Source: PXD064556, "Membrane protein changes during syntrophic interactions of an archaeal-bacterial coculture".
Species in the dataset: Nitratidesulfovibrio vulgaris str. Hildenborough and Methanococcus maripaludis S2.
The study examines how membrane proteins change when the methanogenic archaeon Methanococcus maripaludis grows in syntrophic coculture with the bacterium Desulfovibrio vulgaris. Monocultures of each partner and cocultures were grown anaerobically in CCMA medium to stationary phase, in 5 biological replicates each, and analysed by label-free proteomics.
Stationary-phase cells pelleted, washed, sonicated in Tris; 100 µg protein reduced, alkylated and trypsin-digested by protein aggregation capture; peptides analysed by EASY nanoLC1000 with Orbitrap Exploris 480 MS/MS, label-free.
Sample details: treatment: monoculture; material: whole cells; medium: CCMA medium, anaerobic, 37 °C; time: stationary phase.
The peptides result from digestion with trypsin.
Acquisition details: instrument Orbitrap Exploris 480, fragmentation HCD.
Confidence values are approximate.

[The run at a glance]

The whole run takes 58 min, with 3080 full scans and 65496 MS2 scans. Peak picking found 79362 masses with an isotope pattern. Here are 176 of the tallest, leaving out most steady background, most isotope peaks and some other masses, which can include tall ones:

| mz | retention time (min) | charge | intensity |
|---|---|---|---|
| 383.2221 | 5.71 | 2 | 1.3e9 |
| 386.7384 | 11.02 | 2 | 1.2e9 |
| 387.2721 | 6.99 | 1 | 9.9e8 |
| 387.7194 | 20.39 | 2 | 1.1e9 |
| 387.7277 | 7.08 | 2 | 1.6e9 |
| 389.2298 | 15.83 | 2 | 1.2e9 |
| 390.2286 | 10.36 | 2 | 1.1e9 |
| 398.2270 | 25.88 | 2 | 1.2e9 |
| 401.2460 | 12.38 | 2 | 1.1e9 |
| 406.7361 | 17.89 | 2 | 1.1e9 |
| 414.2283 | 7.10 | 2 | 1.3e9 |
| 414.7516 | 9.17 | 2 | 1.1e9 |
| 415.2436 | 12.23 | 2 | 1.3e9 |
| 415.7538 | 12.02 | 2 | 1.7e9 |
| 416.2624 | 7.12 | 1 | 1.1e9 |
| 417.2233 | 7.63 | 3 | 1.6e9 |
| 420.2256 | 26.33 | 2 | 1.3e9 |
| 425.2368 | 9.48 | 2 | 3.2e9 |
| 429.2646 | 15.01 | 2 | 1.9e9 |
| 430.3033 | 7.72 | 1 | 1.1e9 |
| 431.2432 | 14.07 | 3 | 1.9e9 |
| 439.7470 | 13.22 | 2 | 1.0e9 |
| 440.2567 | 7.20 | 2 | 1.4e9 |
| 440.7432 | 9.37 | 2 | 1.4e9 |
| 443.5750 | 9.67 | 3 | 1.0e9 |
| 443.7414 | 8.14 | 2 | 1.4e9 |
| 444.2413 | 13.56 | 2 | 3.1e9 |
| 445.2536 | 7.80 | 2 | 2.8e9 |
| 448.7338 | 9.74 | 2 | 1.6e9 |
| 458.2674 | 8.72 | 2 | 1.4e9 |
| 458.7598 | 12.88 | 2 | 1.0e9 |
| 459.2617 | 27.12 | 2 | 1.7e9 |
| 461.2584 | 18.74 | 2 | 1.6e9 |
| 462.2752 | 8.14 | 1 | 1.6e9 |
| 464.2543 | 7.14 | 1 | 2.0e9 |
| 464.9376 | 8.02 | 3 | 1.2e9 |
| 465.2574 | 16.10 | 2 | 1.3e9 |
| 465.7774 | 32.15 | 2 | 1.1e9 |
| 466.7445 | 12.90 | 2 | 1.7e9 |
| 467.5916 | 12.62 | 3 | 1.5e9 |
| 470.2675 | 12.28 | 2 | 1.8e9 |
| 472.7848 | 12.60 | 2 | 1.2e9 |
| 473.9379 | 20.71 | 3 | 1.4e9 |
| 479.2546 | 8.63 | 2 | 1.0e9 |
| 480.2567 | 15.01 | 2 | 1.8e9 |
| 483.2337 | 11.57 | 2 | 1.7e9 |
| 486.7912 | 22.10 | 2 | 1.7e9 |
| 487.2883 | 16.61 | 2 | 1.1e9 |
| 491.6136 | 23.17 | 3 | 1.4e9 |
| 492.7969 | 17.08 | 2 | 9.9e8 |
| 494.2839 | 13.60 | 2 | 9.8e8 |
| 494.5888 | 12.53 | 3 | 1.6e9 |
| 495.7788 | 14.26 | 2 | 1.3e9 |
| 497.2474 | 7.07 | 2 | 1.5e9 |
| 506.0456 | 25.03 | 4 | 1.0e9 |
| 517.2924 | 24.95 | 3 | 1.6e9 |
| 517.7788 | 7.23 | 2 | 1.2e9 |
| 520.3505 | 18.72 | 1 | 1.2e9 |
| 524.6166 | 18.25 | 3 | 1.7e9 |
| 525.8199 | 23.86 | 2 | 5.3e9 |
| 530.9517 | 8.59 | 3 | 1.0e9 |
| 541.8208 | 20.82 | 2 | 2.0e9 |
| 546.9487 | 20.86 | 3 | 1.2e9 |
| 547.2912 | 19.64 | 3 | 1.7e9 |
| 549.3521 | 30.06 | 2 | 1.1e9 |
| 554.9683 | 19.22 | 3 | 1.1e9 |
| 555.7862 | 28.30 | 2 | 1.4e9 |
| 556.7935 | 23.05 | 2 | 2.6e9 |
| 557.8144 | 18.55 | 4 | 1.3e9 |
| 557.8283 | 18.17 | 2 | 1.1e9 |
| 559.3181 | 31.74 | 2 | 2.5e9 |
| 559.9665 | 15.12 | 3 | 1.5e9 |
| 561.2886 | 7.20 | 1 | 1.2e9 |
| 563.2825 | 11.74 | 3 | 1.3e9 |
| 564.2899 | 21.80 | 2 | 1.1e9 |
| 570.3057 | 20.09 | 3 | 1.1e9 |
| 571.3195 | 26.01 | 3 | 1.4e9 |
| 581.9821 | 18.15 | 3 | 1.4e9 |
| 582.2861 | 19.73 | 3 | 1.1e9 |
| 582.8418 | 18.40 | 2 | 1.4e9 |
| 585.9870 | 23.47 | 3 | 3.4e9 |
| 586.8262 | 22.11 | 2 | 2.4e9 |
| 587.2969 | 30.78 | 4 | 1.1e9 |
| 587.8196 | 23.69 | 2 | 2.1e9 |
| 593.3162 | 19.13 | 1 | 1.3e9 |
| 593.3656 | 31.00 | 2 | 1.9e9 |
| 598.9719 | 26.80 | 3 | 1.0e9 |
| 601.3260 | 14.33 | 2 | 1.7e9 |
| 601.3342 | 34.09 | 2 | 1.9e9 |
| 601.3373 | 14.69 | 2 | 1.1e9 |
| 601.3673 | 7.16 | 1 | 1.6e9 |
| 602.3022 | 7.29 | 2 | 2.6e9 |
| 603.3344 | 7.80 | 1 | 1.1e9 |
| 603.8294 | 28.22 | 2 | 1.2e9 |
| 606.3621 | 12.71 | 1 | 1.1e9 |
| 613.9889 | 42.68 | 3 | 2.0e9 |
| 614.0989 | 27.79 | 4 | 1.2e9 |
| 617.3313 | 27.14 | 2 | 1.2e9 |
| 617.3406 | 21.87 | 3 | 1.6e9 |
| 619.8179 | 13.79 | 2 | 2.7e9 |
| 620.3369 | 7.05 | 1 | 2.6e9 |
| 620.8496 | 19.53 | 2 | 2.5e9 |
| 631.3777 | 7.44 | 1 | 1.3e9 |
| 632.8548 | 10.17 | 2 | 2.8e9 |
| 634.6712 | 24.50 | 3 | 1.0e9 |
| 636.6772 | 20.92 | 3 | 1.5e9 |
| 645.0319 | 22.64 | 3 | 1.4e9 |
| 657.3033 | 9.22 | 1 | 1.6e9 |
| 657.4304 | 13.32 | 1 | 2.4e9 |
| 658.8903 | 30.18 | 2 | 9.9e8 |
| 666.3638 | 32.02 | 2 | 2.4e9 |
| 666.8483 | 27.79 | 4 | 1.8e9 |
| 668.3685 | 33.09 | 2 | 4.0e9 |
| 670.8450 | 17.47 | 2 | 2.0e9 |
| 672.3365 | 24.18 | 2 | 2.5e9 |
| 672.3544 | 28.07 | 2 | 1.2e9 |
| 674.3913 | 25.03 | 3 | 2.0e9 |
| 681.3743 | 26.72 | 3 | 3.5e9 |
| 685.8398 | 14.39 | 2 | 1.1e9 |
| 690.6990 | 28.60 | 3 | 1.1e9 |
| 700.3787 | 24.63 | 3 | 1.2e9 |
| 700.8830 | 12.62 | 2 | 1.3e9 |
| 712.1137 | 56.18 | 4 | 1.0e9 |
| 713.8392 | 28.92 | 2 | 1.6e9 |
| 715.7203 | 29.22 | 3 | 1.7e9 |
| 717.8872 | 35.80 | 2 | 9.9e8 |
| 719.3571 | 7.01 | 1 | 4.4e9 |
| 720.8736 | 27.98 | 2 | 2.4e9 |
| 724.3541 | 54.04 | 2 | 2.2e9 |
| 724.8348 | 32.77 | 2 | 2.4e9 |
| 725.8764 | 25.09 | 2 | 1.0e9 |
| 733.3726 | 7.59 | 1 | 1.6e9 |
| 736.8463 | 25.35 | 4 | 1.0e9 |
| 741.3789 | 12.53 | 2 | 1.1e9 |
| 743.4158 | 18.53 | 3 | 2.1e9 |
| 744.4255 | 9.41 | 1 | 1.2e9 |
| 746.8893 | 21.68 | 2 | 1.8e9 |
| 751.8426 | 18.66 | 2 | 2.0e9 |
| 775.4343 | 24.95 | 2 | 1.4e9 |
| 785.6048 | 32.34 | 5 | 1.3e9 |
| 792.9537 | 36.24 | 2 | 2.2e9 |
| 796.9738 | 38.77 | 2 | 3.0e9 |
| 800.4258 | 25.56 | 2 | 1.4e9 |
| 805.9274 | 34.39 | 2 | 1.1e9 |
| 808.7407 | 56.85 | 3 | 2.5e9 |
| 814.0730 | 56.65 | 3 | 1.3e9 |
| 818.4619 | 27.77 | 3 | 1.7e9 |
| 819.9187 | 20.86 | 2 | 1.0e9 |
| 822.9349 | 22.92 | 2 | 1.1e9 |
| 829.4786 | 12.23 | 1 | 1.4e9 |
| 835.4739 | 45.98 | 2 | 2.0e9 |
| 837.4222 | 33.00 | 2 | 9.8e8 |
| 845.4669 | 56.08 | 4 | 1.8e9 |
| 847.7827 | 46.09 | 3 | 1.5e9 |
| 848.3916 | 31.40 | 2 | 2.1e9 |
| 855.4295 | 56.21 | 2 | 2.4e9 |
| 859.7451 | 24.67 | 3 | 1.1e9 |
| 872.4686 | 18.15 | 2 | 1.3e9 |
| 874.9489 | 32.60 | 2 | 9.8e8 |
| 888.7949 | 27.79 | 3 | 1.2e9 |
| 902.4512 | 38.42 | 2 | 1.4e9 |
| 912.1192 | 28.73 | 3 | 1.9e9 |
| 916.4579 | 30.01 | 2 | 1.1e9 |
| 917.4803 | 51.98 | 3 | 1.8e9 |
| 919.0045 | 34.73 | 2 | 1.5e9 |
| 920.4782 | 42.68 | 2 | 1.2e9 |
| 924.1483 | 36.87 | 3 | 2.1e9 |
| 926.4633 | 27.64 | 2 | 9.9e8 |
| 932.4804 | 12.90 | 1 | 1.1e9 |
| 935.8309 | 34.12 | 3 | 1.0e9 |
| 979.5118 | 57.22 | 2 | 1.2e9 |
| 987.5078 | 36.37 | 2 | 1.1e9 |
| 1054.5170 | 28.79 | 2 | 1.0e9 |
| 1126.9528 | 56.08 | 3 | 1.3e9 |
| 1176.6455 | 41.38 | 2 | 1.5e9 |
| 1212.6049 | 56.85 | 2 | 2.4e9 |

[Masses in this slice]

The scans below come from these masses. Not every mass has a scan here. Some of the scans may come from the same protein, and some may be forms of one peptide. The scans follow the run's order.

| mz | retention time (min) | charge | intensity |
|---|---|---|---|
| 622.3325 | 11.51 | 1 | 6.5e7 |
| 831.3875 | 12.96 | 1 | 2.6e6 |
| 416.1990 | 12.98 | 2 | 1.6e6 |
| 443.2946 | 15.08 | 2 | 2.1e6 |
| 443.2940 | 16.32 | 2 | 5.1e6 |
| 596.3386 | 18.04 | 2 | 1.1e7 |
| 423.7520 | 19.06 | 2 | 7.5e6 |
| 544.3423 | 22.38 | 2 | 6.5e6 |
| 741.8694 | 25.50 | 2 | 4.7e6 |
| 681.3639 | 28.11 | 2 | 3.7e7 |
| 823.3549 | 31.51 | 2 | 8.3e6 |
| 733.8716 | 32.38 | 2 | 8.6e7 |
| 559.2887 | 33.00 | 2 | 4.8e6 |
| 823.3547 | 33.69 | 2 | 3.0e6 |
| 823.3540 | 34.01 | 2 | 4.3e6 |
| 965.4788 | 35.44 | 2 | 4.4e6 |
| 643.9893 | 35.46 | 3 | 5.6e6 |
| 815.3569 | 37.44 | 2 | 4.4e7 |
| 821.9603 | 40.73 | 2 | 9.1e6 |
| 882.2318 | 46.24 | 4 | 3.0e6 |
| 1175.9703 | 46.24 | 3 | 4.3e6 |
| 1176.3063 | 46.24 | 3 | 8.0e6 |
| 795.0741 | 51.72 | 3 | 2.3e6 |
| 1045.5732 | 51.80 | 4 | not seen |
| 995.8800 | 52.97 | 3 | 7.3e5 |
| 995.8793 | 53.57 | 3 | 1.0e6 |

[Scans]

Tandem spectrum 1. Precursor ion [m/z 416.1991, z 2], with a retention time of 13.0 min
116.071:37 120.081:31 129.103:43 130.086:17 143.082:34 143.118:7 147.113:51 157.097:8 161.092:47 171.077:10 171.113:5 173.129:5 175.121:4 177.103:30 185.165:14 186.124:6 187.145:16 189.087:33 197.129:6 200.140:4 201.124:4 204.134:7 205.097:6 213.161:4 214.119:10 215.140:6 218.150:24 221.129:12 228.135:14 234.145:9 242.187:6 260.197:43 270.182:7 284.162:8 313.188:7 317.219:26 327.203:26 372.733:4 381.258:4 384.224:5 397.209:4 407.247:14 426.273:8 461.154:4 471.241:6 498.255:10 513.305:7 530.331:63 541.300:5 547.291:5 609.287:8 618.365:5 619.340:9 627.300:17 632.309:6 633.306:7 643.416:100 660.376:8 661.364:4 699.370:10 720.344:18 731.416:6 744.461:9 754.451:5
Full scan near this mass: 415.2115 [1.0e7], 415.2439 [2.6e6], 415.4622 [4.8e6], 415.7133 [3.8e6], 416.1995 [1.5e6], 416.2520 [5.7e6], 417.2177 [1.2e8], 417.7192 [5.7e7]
Putative peptide: GFETYSK (probable, 85%); alternatively something else (unlikely, 15%)
Ion assignments: 147.11 (y1); 234.15 (y2); 397.21 (y3); 498.26 (y4); 627.30 (y5); 205.10 (b2); 129.10 (y1-H2O); 130.09 (y1-NH3); 609.29 (y5-H2O); 177.10 (a2); 120.08 (imm(F))

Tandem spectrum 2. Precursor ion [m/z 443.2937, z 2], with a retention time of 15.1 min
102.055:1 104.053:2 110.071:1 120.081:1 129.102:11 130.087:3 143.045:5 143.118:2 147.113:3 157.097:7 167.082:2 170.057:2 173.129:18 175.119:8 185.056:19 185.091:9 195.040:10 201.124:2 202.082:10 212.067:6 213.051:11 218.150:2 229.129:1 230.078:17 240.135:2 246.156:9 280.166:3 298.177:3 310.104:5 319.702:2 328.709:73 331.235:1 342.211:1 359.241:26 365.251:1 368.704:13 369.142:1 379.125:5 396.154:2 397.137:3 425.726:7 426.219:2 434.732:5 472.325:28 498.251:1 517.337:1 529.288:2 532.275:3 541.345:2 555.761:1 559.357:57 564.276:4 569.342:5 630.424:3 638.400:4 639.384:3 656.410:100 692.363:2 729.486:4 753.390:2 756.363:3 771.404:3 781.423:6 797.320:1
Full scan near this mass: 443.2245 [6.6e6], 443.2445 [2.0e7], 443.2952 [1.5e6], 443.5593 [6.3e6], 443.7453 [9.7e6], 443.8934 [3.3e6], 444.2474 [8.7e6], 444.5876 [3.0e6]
Putative peptide: GVVLEIKK (probable, 90%)
Ion assignments: 147.11 (y1); 517.34 (y4); 630.42 (y5); 729.49 (y6); 365.25 (y6^2+); 157.10 (b2); 130.09 (y1-NH3); 129.10 (a2); 102.06 (imm(E))

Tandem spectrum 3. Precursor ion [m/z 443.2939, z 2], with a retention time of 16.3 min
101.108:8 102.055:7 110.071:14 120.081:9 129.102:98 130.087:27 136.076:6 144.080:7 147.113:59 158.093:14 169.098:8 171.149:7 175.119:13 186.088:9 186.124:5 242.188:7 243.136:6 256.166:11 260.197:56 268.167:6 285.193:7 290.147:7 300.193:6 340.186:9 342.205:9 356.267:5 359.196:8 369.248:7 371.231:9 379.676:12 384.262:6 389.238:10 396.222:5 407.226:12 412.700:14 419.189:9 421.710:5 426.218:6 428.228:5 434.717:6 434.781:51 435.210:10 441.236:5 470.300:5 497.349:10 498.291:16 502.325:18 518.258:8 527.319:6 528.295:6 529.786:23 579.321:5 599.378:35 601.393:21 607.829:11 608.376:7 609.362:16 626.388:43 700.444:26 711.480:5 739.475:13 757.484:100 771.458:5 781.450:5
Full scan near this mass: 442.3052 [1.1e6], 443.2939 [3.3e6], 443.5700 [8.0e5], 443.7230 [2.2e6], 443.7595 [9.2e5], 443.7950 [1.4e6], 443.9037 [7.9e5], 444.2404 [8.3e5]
Putative peptide: KGVVLEIK (confident, 99%)
Ion assignments: 147.11 (y1); 260.20 (y2); 389.24 (y3); 502.33 (y4); 601.39 (y5); 757.48 (y7); 186.12 (b2); 285.19 (b3); 384.26 (b4); 497.35 (b5); 626.39 (b6); 739.48 (b7); 129.10 (y1-H2O); 130.09 (y1-NH3); 242.19 (y2-H2O); 371.23 (y3-H2O); 169.10 (b2-NH3); 268.17 (b3-NH3); 608.38 (b6-H2O); 609.36 (b6-NH3); 101.11 (a1); 356.27 (a4); 711.48 (a7); 434.78 (prec-NH3^2+); 243.14 (int(LE)); 256.17 (int(GVV)); 342.21 (int(VLE)); 369.25 (int(GVVL)); 102.06 (imm(E))

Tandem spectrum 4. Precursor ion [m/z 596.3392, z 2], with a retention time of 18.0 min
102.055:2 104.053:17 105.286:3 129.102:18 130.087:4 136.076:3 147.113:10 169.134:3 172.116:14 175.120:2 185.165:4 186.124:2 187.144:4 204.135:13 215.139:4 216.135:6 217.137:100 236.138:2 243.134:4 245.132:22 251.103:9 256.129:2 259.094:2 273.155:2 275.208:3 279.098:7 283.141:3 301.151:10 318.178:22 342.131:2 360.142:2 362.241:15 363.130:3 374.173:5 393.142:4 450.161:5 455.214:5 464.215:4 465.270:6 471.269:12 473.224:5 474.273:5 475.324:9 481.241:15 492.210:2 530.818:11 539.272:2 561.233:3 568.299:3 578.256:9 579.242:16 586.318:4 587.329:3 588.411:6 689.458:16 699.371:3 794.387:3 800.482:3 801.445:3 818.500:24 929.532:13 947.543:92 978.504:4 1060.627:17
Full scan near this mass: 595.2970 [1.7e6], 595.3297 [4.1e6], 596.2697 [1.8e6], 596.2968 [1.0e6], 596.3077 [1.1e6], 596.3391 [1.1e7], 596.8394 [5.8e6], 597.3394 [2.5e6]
Putative peptide: MIEETLISKK (confident, 99%)
Ion assignments: 147.11 (y1); 275.21 (y2); 362.24 (y3); 475.32 (y4); 588.41 (y5); 689.46 (y6); 818.50 (y7); 947.54 (y8); 474.27 (y8^2+); 1060.63 (y9); 530.82 (y9^2+); 245.13 (b2); 374.17 (b3); 129.10 (y1-H2O); 130.09 (y1-NH3); 800.48 (y7-H2O); 929.53 (y8-H2O); 465.27 (y8-H2O^2+); 217.14 (a2); 587.33 (prec-H2O^2+); 187.14 (int(TL-CO)); 215.14 (int(TL)); 216.14 (int(SK)); 243.13 (int(IE)); 259.09 (int(EE)); 342.13 (int(EET-H2O)); 360.14 (int(EET)); 473.22 (int(IEET)); 102.06 (imm(E)); 104.05 (imm(M))

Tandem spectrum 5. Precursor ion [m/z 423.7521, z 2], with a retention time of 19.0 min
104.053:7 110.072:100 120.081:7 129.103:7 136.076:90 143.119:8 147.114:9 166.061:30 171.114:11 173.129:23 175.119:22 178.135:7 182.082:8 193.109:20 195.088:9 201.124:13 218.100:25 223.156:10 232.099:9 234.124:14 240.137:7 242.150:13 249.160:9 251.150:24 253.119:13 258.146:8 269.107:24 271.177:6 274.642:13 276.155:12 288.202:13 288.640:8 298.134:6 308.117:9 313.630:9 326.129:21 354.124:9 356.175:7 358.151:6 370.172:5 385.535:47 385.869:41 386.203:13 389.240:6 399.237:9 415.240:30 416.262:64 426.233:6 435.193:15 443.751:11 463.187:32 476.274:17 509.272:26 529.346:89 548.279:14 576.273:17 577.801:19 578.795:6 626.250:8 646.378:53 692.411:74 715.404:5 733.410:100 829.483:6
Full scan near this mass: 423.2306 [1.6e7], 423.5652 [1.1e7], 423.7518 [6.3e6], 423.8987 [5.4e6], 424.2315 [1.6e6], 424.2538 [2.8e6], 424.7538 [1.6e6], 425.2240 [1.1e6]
Putative peptide: LSGLSIEK (confident, 99%)
Ion assignments: 147.11 (y1); 276.16 (y2); 389.24 (y3); 476.27 (y4); 646.38 (y6); 733.41 (y7); 201.12 (b2); 258.15 (b3); 129.10 (y1-H2O); 715.40 (y7-H2O); 240.14 (b3-H2O); 173.13 (a2); 415.24 (prec-NH3^2+)
Further peaks fit a co-eluting peptide: IHMGHYLQIR/3 at m/z 423.23, with 175.12 (y1); 251.15 (b2); 288.20 (y2); 416.26 (y3); 529.35 (y4); 576.27 (b5); 692.41 (y5)

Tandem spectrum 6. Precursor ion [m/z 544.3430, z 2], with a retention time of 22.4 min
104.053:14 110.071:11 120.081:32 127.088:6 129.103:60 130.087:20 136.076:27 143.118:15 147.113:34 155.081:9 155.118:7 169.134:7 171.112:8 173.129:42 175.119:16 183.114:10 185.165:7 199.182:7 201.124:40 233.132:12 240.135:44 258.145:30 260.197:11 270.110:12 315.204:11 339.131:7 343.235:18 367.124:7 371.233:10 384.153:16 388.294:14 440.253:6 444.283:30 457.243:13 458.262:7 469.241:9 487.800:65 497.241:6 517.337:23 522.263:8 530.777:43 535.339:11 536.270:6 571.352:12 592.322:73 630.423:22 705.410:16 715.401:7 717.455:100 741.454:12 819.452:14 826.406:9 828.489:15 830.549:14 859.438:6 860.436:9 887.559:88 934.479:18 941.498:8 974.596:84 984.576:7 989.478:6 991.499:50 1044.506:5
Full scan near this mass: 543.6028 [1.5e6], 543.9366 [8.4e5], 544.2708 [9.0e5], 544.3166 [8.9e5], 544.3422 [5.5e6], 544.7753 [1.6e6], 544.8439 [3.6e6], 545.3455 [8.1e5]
Against scan 5, the neutral mass is about 241.18 Da heavier. The peaks in common include scan 5's b2, b3 and y1. Moved by the same mass: that scan's y2 to 517.34 (y4 here), y3 to 630.42 (y5 here), y4 to 717.46 (y6 here), y6 to 887.56 (y8 here), y7 to 974.60 (y9 here).
Putative peptide: LSGLSIEKLK (confident, 99%)
Ion assignments: 147.11 (y1); 260.20 (y2); 388.29 (y3); 517.34 (y4); 630.42 (y5); 717.46 (y6); 830.55 (y7); 887.56 (y8); 444.28 (y8^2+); 974.60 (y9); 487.80 (y9^2+); 201.12 (b2); 258.15 (b3); 371.23 (b4); 458.26 (b5); 571.35 (b6); 828.49 (b8); 129.10 (y1-H2O); 130.09 (y1-NH3); 183.11 (b2-H2O); 240.14 (b3-H2O); 440.25 (b5-H2O); 173.13 (a2); 343.24 (a4); 535.34 (prec-H2O^2+); 143.12 (int(GL-CO)); 171.11 (int(GL))

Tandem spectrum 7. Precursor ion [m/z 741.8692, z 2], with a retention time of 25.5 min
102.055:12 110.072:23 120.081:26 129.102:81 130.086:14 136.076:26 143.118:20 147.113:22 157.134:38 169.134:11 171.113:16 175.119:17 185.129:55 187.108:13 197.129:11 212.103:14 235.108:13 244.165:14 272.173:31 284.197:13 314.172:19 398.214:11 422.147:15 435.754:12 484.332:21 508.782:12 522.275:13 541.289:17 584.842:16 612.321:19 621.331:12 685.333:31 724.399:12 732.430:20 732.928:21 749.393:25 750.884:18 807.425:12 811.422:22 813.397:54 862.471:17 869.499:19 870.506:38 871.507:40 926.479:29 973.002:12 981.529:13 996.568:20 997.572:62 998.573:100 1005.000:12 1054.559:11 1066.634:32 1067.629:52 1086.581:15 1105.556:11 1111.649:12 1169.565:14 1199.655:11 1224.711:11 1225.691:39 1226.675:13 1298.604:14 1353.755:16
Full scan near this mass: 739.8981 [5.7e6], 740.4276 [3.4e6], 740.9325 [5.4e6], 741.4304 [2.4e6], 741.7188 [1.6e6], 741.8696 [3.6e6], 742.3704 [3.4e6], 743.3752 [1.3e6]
Putative peptide: IAEDQIQYLM(ox)SR (confident, 99%)
Ion assignments: 175.12 (y1); 522.28 (y4); 685.33 (y5); 813.40 (y6); 926.48 (y7); 1169.57 (y9); 1298.60 (y10); 185.13 (b2); 314.17 (b3); 749.39 (y6-CH4SO); 157.13 (a2); 102.06 (imm(E)); 136.08 (imm(Y))

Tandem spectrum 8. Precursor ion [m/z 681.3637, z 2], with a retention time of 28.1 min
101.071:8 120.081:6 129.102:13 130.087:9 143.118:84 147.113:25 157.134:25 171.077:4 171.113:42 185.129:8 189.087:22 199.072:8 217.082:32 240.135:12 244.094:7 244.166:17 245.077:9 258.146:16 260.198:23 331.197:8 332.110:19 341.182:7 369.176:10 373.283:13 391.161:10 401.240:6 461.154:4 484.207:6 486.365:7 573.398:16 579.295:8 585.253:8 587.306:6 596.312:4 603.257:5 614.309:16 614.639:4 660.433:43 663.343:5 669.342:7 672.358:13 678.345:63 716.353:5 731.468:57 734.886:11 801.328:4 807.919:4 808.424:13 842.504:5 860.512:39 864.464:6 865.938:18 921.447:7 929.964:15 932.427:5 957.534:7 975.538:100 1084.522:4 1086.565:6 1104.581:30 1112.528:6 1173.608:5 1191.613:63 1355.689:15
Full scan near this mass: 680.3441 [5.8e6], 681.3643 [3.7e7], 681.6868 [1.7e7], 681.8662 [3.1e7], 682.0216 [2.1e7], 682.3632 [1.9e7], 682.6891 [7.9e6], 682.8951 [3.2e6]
Putative peptide: GLSEDEASSLIIK (confident, 99%)
Ion assignments: 147.11 (y1); 260.20 (y2); 373.28 (y3); 486.37 (y4); 573.40 (y5); 660.43 (y6); 731.47 (y7); 860.51 (y8); 975.54 (y9); 1104.58 (y10); 1191.61 (y11); 596.31 (y11^2+); 171.11 (b2); 258.15 (b3); 129.10 (y1-H2O); 130.09 (y1-NH3); 842.50 (y8-H2O); 957.53 (y9-H2O); 1086.57 (y10-H2O); 1173.61 (y11-H2O); 587.31 (y11-H2O^2+); 240.14 (b3-H2O); 369.18 (b4-H2O); 484.21 (b5-H2O); 1084.52 (b11-H2O); 143.12 (a2); 672.36 (prec-H2O^2+); 189.09 (int(SE-CO)); 199.07 (int(SE-H2O)); 217.08 (int(SE)); 245.08 (int(ED)); 332.11 (int(SED)); 401.24 (int(SSLI)); 461.15 (int(SEDE))

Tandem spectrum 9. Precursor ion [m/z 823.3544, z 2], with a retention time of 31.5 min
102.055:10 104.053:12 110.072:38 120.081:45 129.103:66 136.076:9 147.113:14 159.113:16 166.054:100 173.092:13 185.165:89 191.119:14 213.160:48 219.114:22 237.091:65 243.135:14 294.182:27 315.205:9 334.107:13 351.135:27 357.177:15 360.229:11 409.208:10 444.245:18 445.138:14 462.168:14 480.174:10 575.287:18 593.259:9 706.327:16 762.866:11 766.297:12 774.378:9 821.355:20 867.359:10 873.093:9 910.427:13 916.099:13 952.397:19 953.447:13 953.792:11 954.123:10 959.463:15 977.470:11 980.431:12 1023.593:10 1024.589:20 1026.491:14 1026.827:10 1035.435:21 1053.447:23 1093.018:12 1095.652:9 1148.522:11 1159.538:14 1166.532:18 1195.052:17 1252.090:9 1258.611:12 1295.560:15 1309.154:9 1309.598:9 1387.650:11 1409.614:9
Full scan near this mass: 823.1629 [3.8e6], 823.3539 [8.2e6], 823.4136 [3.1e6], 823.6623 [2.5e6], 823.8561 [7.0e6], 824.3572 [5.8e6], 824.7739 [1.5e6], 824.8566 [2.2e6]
Putative peptide: SVKEMMDMTLENAM(ox) (confident, 99%)
Ion assignments: 166.05 (y1); 237.09 (y2); 351.14 (y3); 480.17 (y4); 593.26 (y5); 315.21 (b3); 444.25 (b4); 575.29 (b5); 706.33 (b6); 821.36 (b7); 952.40 (b8); 1053.45 (b9); 1166.53 (b10); 1295.56 (b11); 1409.61 (b12); 173.09 (y2-CH4SO); 334.11 (y3-NH3); 462.17 (y4-H2O); 1035.44 (b9-H2O); 1148.52 (b10-H2O); 159.11 (a2); 357.18 (int(LEN)); 102.06 (imm(E)); 104.05 (imm(M))
Further peaks fit a co-eluting peptide: IVFALENLGFHVEASHHEVAEGQHEVDFK/4 at m/z 822.91, with 147.11 (y1); 213.16 (b2); 294.18 (y2); 360.23 (b3); 409.21 (y3); 774.38 (y6); 959.46 (y8); 1159.54 (y10); 1258.61 (y11); 1387.65 (y12)

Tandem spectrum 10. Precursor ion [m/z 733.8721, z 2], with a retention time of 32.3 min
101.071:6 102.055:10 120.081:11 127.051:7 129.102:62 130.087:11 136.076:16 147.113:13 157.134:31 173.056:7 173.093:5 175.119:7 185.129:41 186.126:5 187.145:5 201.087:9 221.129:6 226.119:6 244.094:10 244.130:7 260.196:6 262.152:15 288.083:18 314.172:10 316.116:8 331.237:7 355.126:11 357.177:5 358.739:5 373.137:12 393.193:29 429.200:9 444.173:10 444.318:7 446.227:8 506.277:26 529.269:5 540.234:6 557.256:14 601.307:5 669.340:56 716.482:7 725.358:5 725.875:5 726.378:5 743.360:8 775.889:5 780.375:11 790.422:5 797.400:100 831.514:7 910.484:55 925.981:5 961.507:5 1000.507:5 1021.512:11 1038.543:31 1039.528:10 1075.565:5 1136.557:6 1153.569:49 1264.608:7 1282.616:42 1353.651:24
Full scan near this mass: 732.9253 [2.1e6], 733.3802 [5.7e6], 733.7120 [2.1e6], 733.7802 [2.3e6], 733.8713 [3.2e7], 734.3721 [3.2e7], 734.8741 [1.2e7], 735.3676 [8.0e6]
Against scan 7, the neutral mass is about 15.99 Da lighter. The peaks in common include scan 7's b2, b3 and y1. Shifted by that mass: that scan's y4 to 506.28, y5 to 669.34, y6 to 797.40, y7 to 910.48, y9 to 1153.57.
Putative peptide: IAEDQIQYLMSR (confident, 99%)
Ion assignments: 175.12 (y1); 262.15 (y2); 393.19 (y3); 506.28 (y4); 669.34 (y5); 797.40 (y6); 910.48 (y7); 1038.54 (y8); 1153.57 (y9); 1282.62 (y10); 1353.65 (y11); 185.13 (b2); 314.17 (b3); 429.20 (b4); 557.26 (b5); 1021.51 (y8-NH3); 1264.61 (y10-H2O); 540.23 (b5-NH3); 157.13 (a2); 725.36 (prec-NH3^2+); 173.09 (int(AE-CO)); 201.09 (int(AE)); 244.09 (int(DQ)); 316.12 (int(AED)); 355.13 (int(EDQ-H2O)); 357.18 (int(DQI)); 373.14 (int(EDQ)); 444.17 (int(AEDQ)); 101.07 (imm(Q)); 102.06 (imm(E)); 136.08 (imm(Y))

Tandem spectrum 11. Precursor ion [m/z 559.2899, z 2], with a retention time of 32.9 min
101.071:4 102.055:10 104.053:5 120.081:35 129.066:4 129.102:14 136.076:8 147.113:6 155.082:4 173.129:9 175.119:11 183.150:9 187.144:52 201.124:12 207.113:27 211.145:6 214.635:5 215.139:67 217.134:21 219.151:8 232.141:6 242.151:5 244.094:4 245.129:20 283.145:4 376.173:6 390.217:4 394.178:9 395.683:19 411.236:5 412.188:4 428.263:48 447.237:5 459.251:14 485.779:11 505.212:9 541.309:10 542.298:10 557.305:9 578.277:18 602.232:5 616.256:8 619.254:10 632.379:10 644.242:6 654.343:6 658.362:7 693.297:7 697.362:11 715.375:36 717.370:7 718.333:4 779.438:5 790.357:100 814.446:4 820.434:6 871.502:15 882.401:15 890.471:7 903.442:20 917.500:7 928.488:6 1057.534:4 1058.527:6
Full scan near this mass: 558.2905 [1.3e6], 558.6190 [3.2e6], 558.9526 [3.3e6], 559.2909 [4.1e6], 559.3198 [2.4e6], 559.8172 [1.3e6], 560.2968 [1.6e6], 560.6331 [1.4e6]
Putative peptide: TLIPDMGGWK (confident, 99%)
Ion assignments: 147.11 (y1); 390.22 (y3); 447.24 (y4); 578.28 (y5); 693.30 (y6); 790.36 (y7); 395.68 (y7^2+); 903.44 (y8); 215.14 (b2); 129.10 (y1-H2O); 187.14 (a2); 104.05 (imm(M))
Further peaks fit a co-eluting peptide: GAIPFMENVGTEPVGR/3 at m/z 558.62, with 129.07 (b2); 175.12 (y1); 232.14 (y2); 242.15 (b3); 428.26 (y4); 557.31 (y5); 715.38 (y7); 814.45 (y8); 928.49 (y9); 1057.53 (y10)

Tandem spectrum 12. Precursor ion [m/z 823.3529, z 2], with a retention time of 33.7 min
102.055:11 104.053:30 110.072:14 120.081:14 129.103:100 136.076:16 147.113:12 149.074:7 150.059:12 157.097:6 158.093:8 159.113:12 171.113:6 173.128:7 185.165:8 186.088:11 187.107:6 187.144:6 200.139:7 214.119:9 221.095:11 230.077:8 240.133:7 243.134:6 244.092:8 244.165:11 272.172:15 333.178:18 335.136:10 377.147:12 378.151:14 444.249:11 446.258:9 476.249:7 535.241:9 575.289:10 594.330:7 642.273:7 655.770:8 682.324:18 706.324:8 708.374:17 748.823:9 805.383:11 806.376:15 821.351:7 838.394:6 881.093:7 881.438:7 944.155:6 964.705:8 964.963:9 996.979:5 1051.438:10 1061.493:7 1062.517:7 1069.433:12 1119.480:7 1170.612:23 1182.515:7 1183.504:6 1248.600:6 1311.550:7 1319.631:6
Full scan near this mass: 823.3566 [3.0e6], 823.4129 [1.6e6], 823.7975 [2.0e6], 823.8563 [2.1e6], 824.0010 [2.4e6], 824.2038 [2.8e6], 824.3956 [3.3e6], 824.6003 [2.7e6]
Same precursor as scan 9, but 2 min later. A modification may sit on another residue here, which would move the fragments between the two sites. Recurring here: scan 9's b4, b5, b6 and b7.
Putative peptide: SVKEMMDM(ox)TLENAM (confident, 99%)
Ion assignments: 150.06 (y1); 221.10 (y2); 335.14 (y3); 187.11 (b2); 444.25 (b4); 575.29 (b5); 706.32 (b6); 821.35 (b7); 1069.43 (b9); 1182.52 (b10); 1311.55 (b11); 748.82 (b13^2+); 159.11 (a2); 102.06 (imm(E)); 104.05 (imm(M))

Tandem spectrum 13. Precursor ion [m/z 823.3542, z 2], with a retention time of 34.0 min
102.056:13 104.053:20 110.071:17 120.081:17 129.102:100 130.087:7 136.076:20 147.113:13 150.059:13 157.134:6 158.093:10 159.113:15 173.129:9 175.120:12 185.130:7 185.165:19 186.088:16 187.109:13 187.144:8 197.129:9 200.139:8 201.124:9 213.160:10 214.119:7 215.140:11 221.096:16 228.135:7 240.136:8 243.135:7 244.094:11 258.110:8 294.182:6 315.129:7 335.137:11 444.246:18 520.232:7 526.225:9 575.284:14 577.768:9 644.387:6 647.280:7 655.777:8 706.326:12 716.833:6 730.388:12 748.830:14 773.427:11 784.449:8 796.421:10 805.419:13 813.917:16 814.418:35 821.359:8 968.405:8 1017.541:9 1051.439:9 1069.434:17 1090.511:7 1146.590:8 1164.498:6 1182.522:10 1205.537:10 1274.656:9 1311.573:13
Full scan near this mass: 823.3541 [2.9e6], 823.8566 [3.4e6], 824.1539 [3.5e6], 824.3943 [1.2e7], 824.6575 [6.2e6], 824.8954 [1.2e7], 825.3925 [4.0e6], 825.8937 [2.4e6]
The same precursor as scan 9, but 3 min later. A modification may sit on another residue here, which would move the fragments between the two sites. Shared peaks include that scan's b4, b5, b6 and b7.
Putative peptide: SVKEMMDM(ox)TLENAM (confident, 98%)
Ion assignments: 150.06 (y1); 221.10 (y2); 335.14 (y3); 187.11 (b2); 444.25 (b4); 575.28 (b5); 706.33 (b6); 821.36 (b7); 968.41 (b8); 1069.43 (b9); 1182.52 (b10); 1311.57 (b11); 748.83 (b13^2+); 1051.44 (b9-H2O); 526.23 (b9-H2O^2+); 1164.50 (b10-H2O); 647.28 (b11-H2O^2+); 159.11 (a2); 315.13 (int(ENA)); 102.06 (imm(E)); 104.05 (imm(M))

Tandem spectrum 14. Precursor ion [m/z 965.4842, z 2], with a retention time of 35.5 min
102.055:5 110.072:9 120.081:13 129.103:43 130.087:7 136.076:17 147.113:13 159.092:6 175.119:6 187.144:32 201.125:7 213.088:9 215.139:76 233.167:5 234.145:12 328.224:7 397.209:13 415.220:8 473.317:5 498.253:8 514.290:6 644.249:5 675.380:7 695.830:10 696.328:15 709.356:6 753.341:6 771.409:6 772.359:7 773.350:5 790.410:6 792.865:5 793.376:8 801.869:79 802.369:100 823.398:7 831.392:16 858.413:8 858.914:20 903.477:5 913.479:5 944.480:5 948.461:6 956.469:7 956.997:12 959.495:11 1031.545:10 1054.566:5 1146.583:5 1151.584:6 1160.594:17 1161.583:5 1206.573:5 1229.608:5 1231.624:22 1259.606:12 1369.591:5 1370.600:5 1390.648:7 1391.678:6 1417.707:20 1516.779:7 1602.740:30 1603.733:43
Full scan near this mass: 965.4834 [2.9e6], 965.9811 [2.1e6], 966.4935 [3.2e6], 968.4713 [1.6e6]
Against scan 11, this peptide measures about 812.39 Da heavier. Shared peaks include that scan's b2 and y1. Shifted by that mass, divided by the ion's charge: that scan's y4 to 1259.61 (y11 here), y5 to 1390.65 (y12 here), y7 to 1602.74 (y14 here), y7^2+ to 801.87 (y14^2+ here).
Putative peptide: TLIPDMGGWKGFETYSK (confident, 99%)
Ion assignments: 147.11 (y1); 234.15 (y2); 397.21 (y3); 498.25 (y4); 831.39 (y7); 959.50 (y8); 1259.61 (y11); 1390.65 (y12); 695.83 (y12^2+); 753.34 (y13^2+); 1602.74 (y14); 801.87 (y14^2+); 858.41 (y15^2+); 215.14 (b2); 328.22 (b3); 129.10 (y1-H2O); 130.09 (y1-NH3); 792.87 (y14-H2O^2+); 187.14 (a2); 956.47 (prec-H2O^2+); 213.09 (int(PD)); 644.25 (int(PDMGGW)); 102.06 (imm(E)); 120.08 (imm(F)); 136.08 (imm(Y)); 159.09 (imm(W)); 696.33 (y12^2+ isotope); 802.37 (y14^2+ isotope); 1603.73 (y14 isotope)
Further peaks fit a co-eluting peptide: ALTEVWAEQLDSDLGRK/2 at m/z 966.00, with 415.22 (b4); 473.32 (y4); 514.29 (b5); 675.38 (y6); 771.41 (b7); 790.41 (y7); 1031.55 (y9); 1160.59 (y10); 1231.62 (y11); 1417.71 (y12); 1516.78 (y13)

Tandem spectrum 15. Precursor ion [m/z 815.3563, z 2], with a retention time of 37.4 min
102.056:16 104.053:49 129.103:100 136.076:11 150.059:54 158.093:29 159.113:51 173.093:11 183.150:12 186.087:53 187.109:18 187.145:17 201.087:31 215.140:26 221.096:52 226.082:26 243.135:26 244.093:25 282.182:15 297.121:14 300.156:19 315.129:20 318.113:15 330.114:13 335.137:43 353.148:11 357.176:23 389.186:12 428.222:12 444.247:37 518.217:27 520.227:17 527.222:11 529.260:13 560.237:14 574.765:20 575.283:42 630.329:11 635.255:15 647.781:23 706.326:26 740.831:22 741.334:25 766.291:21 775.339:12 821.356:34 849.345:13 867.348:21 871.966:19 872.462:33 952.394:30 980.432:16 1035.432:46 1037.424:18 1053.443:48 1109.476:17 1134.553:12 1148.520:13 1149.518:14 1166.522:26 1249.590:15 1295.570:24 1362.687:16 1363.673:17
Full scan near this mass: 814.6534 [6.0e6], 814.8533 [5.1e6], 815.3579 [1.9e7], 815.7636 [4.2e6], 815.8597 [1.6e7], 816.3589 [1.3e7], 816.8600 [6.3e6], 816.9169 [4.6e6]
Relative to scan 12, the neutral mass is about 15.99 Da lighter. Recurring here: that scan's b2, b4, b5, b6, b7, y1, y2 and y3. Moved by the same mass, divided by the ion's charge: scan 12's b9 to 1053.44, b10 to 1166.52, b11 to 1295.57, b13^2+ to 740.83.
Putative peptide: SVKEMMDMTLENAM (confident, 99%)
Ion assignments: 150.06 (y1); 221.10 (y2); 335.14 (y3); 187.11 (b2); 444.25 (b4); 575.28 (b5); 706.33 (b6); 821.36 (b7); 952.39 (b8); 1053.44 (b9); 527.22 (b9^2+); 1166.52 (b10); 1295.57 (b11); 740.83 (b13^2+); 318.11 (y3-NH3); 560.24 (y5-NH3); 1037.42 (y9-H2O); 1035.43 (b9-H2O); 518.22 (b9-H2O^2+); 1148.52 (b10-H2O); 1149.52 (b10-NH3); 574.77 (b10-H2O^2+); 159.11 (a2); 158.09 (int(NA-CO)); 186.09 (int(NA)); 187.15 (int(TL-CO)); 215.14 (int(TL)); 226.08 (int(EN-H2O)); 243.14 (int(LE)); 244.09 (int(EN)); 297.12 (int(ENA-H2O)); 315.13 (int(ENA)); 357.18 (int(LEN)); 389.19 (int(KEM)); 520.23 (int(KEMM)); 102.06 (imm(E)); 104.05 (imm(M)); 741.33 (b13^2+ isotope)

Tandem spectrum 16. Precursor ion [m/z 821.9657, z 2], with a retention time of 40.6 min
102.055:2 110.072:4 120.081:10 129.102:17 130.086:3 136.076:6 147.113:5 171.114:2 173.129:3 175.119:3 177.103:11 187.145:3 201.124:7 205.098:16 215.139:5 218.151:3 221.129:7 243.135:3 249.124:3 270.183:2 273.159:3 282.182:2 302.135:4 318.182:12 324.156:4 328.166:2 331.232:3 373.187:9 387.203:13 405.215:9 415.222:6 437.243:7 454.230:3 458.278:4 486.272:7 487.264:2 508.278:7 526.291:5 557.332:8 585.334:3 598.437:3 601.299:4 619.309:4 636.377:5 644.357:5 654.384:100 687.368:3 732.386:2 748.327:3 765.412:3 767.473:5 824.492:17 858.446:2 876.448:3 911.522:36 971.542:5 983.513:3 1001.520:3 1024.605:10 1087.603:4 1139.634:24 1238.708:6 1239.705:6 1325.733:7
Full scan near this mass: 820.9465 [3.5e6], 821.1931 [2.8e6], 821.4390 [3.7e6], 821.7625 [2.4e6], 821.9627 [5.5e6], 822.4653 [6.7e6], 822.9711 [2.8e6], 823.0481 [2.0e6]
Putative peptide: GFLSVDISGLPPELAK (probable, 90%)
Ion assignments: 147.11 (y1); 218.15 (y2); 331.23 (y3); 557.33 (y5); 654.38 (y6); 767.47 (y7); 824.49 (y8); 911.52 (y9); 1024.61 (y10); 1139.63 (y11); 1238.71 (y12); 1325.73 (y13); 205.10 (b2); 318.18 (b3); 405.22 (b4); 619.31 (b6); 732.39 (b7); 876.45 (b9); 129.10 (y1-H2O); 130.09 (y1-NH3); 201.12 (y2-NH3); 636.38 (y6-H2O); 387.20 (b4-H2O); 486.27 (b5-H2O); 601.30 (b6-H2O); 858.45 (b9-H2O); 177.10 (a2); 171.11 (int(GL)); 215.14 (int(EL-CO)); 243.14 (int(EL)); 302.14 (int(SVD)); 324.16 (int(PPE)); 415.22 (int(LSVD)); 437.24 (int(LPPE)); 508.28 (int(PPELA)); 102.06 (imm(E)); 120.08 (imm(F)); 1239.71 (y12 isotope)

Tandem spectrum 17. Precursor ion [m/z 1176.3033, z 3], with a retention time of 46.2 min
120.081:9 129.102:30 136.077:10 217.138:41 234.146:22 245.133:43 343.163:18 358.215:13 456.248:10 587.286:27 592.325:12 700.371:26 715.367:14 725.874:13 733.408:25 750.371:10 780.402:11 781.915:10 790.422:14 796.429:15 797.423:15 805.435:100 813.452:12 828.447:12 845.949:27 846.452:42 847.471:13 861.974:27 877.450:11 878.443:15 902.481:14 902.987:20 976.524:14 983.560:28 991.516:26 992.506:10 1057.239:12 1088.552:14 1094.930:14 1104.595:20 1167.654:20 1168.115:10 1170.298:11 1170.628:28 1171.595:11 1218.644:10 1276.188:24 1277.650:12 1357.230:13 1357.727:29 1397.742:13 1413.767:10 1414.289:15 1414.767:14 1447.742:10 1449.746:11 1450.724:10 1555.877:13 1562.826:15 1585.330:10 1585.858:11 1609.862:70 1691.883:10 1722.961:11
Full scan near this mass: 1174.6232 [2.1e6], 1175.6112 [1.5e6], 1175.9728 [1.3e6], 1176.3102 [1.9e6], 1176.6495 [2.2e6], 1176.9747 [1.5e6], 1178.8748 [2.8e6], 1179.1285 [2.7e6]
Putative peptide: MIINDLLYSEKEIQILPSGNSAIHIASEIVSK as its M+1 isotope (probable, 85%); alternatively something else (unlikely, 15%)
Ion assignments: 234.15 (y2); 733.41 (y7); 983.56 (y9); 1167.65 (y11); 1609.86 (y16); 805.44 (y16^2+); 1722.96 (y17); 861.97 (y17^2+); 1357.23 (y25^2+); 1413.77 (y26^2+); 245.13 (b2); 358.22 (b3); 587.29 (b5); 700.37 (b6); 813.45 (b7); 976.52 (b8); 1449.75 (b12); 1562.83 (b13); 781.92 (b13^2+); 845.95 (b14^2+); 902.48 (b15^2+); 129.10 (y1-H2O); 796.43 (b7-NH3); 1171.60 (b21-NH3^2+); 217.14 (a2); 1170.30 (prec-NH3^3+); 343.16 (int(IND)); 456.25 (int(IIND)); 136.08 (imm(Y)); 846.45 (b14^2+ isotope); 902.99 (b15^2+ isotope); 1170.63 (prec-NH3^3+ isotope); 1357.73 (y25^2+ isotope)

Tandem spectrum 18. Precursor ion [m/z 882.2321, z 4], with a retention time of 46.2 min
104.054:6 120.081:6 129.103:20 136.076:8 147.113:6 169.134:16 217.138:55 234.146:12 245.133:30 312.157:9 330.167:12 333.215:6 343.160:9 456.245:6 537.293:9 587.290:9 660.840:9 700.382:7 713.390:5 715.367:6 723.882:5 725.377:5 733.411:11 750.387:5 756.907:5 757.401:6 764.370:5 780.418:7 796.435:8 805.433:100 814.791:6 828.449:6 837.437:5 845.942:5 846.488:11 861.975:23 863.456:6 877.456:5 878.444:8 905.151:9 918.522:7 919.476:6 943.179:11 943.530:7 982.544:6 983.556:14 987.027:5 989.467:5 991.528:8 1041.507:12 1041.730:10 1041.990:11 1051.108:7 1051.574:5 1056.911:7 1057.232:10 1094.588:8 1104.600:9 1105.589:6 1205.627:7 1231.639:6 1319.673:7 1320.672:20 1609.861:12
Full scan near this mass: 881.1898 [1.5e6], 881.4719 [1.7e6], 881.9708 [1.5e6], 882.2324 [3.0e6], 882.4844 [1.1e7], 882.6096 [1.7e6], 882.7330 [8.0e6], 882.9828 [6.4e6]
Putative peptide: MIINDLLYSEKEIQILPSGNSAIHIASEIVSK (confident, 99%)
Ion assignments: 147.11 (y1); 234.15 (y2); 333.22 (y3); 733.41 (y7); 846.49 (y8); 983.56 (y9); 713.39 (y14^2+); 756.91 (y15^2+); 1609.86 (y16); 805.43 (y16^2+); 537.29 (y16^3+); 861.98 (y17^2+); 918.52 (y18^2+); 982.54 (y19^2+); 905.15 (y25^3+); 1056.91 (y29^3+); 1094.59 (y30^3+); 245.13 (b2); 587.29 (b5); 700.38 (b6); 1320.67 (b11); 660.84 (b11^2+); 725.38 (b12^2+); 845.94 (b14^2+); 129.10 (y1-H2O); 796.44 (b7-NH3); 837.44 (b14-NH3^2+); 217.14 (a2); 312.16 (int(SEI-H2O)); 330.17 (int(SEI)); 343.16 (int(IND)); 456.25 (int(IIND)); 104.05 (imm(M)); 136.08 (imm(Y))

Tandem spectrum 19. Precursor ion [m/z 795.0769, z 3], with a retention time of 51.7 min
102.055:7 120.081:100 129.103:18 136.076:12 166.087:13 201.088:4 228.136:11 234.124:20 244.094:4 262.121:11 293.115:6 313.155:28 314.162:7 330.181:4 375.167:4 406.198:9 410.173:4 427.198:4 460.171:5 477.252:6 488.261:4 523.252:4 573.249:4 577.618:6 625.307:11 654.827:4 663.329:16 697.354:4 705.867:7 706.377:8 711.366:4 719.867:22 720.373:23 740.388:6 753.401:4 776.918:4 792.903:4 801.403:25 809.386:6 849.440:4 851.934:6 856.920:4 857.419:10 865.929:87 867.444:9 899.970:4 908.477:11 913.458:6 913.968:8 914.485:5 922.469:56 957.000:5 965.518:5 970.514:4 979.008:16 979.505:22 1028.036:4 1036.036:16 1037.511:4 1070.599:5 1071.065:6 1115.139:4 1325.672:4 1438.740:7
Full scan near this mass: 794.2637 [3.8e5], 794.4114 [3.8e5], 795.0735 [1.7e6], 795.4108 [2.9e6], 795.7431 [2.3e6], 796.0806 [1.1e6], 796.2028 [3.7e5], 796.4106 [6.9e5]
Putative peptide: KMDIHKISENEIYEILNFF (confident, 99%)
Ion assignments: 166.09 (y1); 313.16 (y2); 427.20 (y3); 375.17 (b3); 488.26 (b4); 625.31 (b5); 753.40 (b6); 1325.67 (b11); 663.33 (b11^2+); 1438.74 (b12); 719.87 (b12^2+); 801.40 (b13^2+); 865.93 (b14^2+); 922.47 (b15^2+); 979.01 (b16^2+); 1036.04 (b17^2+); 410.17 (y3-NH3); 523.25 (y4-NH3); 654.83 (b11-NH3^2+); 711.37 (b12-NH3^2+); 792.90 (b13-NH3^2+); 856.92 (b14-H2O^2+); 857.42 (b14-NH3^2+); 913.46 (b15-H2O^2+); 913.97 (b15-NH3^2+); 970.51 (b16-NH3^2+); 228.14 (int(LN)); 234.12 (int(NF-CO)); 244.09 (int(EN)); 262.12 (int(NF)); 293.12 (int(YE)); 406.20 (int(EIY)); 460.17 (int(SENE)); 102.06 (imm(E)); 120.08 (imm(F)); 136.08 (imm(Y)); 720.37 (b12^2+ isotope); 979.51 (b16^2+ isotope)

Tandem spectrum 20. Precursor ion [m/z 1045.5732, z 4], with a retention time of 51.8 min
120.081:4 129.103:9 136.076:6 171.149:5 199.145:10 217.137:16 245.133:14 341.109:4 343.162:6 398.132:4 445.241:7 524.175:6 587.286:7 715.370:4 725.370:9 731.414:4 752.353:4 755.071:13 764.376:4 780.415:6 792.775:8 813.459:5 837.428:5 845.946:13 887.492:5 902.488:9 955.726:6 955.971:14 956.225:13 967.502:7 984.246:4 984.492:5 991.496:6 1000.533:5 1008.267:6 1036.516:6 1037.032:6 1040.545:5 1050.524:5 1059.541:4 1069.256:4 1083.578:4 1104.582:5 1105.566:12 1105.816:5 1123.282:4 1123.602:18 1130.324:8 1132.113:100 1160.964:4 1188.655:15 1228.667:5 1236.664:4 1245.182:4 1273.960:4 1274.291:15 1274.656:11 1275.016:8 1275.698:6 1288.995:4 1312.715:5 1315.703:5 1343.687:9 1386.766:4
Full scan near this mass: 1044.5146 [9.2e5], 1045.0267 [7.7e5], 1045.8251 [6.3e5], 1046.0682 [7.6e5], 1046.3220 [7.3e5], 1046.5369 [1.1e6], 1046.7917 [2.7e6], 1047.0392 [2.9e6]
Relative to scan 18, this peptide measures about 653.36 Da heavier. The peaks in common include that scan's b2, b5, b12^2+ and b14^2+. Shifted by that mass, divided by the ion's charge: scan 18's y2 to 887.49 (y8 here), y7 to 1386.77 (y13 here), y15^2+ to 1083.58 (y21^2+ here), y16^2+ to 1132.11 (y22^2+ here), y16^3+ to 755.07 (y22^3+ here).
Putative peptide: MIINDLLYSEKEIQILPSGNSAIHIASEIVSKLNPNSK (probable, 90%)
Ion assignments: 445.24 (y4); 887.49 (y8); 1228.67 (y11); 1315.70 (y12); 1386.77 (y13); 1083.58 (y21^2+); 1132.11 (y22^2+); 755.07 (y22^3+); 1188.66 (y23^2+); 792.78 (y23^3+); 1245.18 (y24^2+); 1236.66 (y34^3+); 1274.66 (y35^3+); 245.13 (b2); 587.29 (b5); 813.46 (b7); 725.37 (b12^2+); 845.95 (b14^2+); 902.49 (b15^2+); 129.10 (y1-H2O); 1123.60 (y22-NH3^2+); 837.43 (b14-NH3^2+); 217.14 (a2); 343.16 (int(IND)); 136.08 (imm(Y))

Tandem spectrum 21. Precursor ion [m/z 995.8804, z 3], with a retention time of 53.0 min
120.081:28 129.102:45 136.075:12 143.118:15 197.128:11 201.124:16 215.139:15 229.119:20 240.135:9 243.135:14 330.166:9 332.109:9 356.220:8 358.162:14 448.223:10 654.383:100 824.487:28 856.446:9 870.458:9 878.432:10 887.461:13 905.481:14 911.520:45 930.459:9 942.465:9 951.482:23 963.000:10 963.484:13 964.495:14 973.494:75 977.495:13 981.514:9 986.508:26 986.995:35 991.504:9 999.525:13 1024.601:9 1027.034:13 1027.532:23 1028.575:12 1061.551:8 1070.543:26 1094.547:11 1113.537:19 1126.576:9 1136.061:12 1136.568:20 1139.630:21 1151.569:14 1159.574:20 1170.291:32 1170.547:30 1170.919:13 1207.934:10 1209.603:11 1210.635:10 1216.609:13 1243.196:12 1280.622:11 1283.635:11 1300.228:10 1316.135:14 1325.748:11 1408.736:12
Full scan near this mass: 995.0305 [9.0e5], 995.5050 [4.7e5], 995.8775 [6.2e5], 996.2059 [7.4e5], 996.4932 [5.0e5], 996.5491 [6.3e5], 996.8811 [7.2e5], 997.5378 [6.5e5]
Against scan 16, the neutral mass is about 1342.70 Da heavier. Recurring here: that scan's y6, y8, y9, y10, y11 and y13.
Putative peptide: GLSEDEASSLIIKGFLSVDISGLPPELAK (probable, 90%)
Ion assignments: 654.38 (y6); 824.49 (y8); 911.52 (y9); 1024.60 (y10); 1139.63 (y11); 1325.75 (y13); 1300.23 (y25^2+); 981.51 (b19^2+); 129.10 (y1-H2O); 201.12 (y2-NH3); 240.14 (b3-H2O); 143.12 (a2); 330.17 (int(LSE)); 332.11 (int(SED)); 120.08 (imm(F))

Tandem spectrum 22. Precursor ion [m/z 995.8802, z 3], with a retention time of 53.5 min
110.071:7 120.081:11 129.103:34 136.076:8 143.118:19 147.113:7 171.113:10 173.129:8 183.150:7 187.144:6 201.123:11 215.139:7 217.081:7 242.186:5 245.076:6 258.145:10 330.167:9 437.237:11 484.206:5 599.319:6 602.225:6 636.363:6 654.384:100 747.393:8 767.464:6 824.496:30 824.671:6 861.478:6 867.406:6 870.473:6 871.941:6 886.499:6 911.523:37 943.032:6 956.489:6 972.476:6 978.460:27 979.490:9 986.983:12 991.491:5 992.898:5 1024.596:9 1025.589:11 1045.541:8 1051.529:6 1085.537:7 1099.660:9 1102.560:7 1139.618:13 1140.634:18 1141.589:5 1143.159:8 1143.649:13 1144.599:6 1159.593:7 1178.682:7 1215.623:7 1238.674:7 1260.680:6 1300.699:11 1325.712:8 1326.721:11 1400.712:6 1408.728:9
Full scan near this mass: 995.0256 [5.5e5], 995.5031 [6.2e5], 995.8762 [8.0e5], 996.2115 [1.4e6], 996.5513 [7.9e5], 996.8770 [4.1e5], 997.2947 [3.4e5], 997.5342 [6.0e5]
The same precursor as scan 21. Shared peaks include scan 21's y6, y8, y9, y10 and y11.
Putative peptide: GLSEDEASSLIIKGFLSVDISGLPPELAK (probable, 90%)
Ion assignments: 147.11 (y1); 654.38 (y6); 767.46 (y7); 824.50 (y8); 911.52 (y9); 1024.60 (y10); 1139.62 (y11); 1238.67 (y12); 1325.71 (y13); 171.11 (b2); 258.15 (b3); 1215.62 (b12); 1400.71 (b14); 129.10 (y1-H2O); 201.12 (y2-NH3); 636.36 (y6-H2O); 484.21 (b5-H2O); 143.12 (a2); 217.08 (int(SE)); 242.19 (int(IK)); 245.08 (int(ED)); 330.17 (int(LSE)); 437.24 (int(LPPE)); 120.08 (imm(F)); 1326.72 (y13 isotope)

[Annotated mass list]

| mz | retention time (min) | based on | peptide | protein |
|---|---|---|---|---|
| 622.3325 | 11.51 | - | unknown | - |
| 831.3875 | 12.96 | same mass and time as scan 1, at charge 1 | GFETYSK | Conserved hypothetical archaeal protein (Q6LWJ6) |
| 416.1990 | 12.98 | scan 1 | GFETYSK | Conserved hypothetical archaeal protein (Q6LWJ6) |
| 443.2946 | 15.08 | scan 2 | GVVLEIKK | Conserved hypothetical archaeal protein (Q6LWJ6) |
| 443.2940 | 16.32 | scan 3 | KGVVLEIK | Conserved hypothetical archaeal protein (Q6LWJ6) |
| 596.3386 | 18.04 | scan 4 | MIEETLISKK | Conserved hypothetical archaeal protein (Q6LWJ6) |
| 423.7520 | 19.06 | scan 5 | LSGLSIEK | Conserved hypothetical archaeal protein (Q6LWJ6) |
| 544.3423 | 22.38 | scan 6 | LSGLSIEKLK | Conserved hypothetical archaeal protein (Q6LWJ6) |
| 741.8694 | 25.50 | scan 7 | IAEDQIQYLM(ox)SR | sufB |
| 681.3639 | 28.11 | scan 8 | GLSEDEASSLIIK | sufB |
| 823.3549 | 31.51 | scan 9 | SVKEMMDMTLENAM(ox) | sufB |
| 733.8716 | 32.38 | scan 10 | IAEDQIQYLMSR | sufB |
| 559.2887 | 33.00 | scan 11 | TLIPDMGGWK | Conserved hypothetical archaeal protein (Q6LWJ6) |
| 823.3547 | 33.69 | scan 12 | SVKEMMDM(ox)TLENAM | sufB |
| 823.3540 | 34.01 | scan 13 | SVKEMMDM(ox)TLENAM | sufB |
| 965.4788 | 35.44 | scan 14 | TLIPDMGGWKGFETYSK | Conserved hypothetical archaeal protein (Q6LWJ6) |
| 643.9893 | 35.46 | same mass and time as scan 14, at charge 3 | TLIPDMGGWKGFETYSK | Conserved hypothetical archaeal protein (Q6LWJ6) |
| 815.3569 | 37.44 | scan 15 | SVKEMMDMTLENAM | sufB |
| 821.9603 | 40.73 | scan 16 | GFLSVDISGLPPELAK | sufB |
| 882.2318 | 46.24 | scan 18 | MIINDLLYSEKEIQILPSGNSAIHIASEIVSK | Conserved hypothetical archaeal protein (Q6LWJ6) |
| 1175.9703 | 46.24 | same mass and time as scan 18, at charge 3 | MIINDLLYSEKEIQILPSGNSAIHIASEIVSK | Conserved hypothetical archaeal protein (Q6LWJ6) |
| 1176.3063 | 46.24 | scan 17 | MIINDLLYSEKEIQILPSGNSAIHIASEIVSK as its M+1 isotope | Conserved hypothetical archaeal protein (Q6LWJ6) |
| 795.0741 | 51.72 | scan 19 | KMDIHKISENEIYEILNFF | Conserved hypothetical archaeal protein (Q6LWJ6) |
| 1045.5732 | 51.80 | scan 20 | MIINDLLYSEKEIQILPSGNSAIHIASEIVSKLNPNSK | Conserved hypothetical archaeal protein (Q6LWJ6) |
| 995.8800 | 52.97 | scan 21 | GLSEDEASSLIIKGFLSVDISGLPPELAK | sufB |
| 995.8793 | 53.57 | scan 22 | GLSEDEASSLIIKGFLSVDISGLPPELAK | sufB |

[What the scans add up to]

- Scans 1, 2, 3, 4, 5, 6, 11, 14, 17, 18, 19 and 20: 11 peptides of Conserved hypothetical archaeal protein (MMP1713, Q6LWJ6). These scans cover residues 25-89, 211-220 and 288-314 of its 314 residues.
- Scans 7, 8, 9, 10, 12, 13, 15, 16, 21 and 22: 5 peptides of FeS cluster assembly protein SufB (sufB, A0A2L1CCF2). These scans cover residues 354-408 of its 408 residues.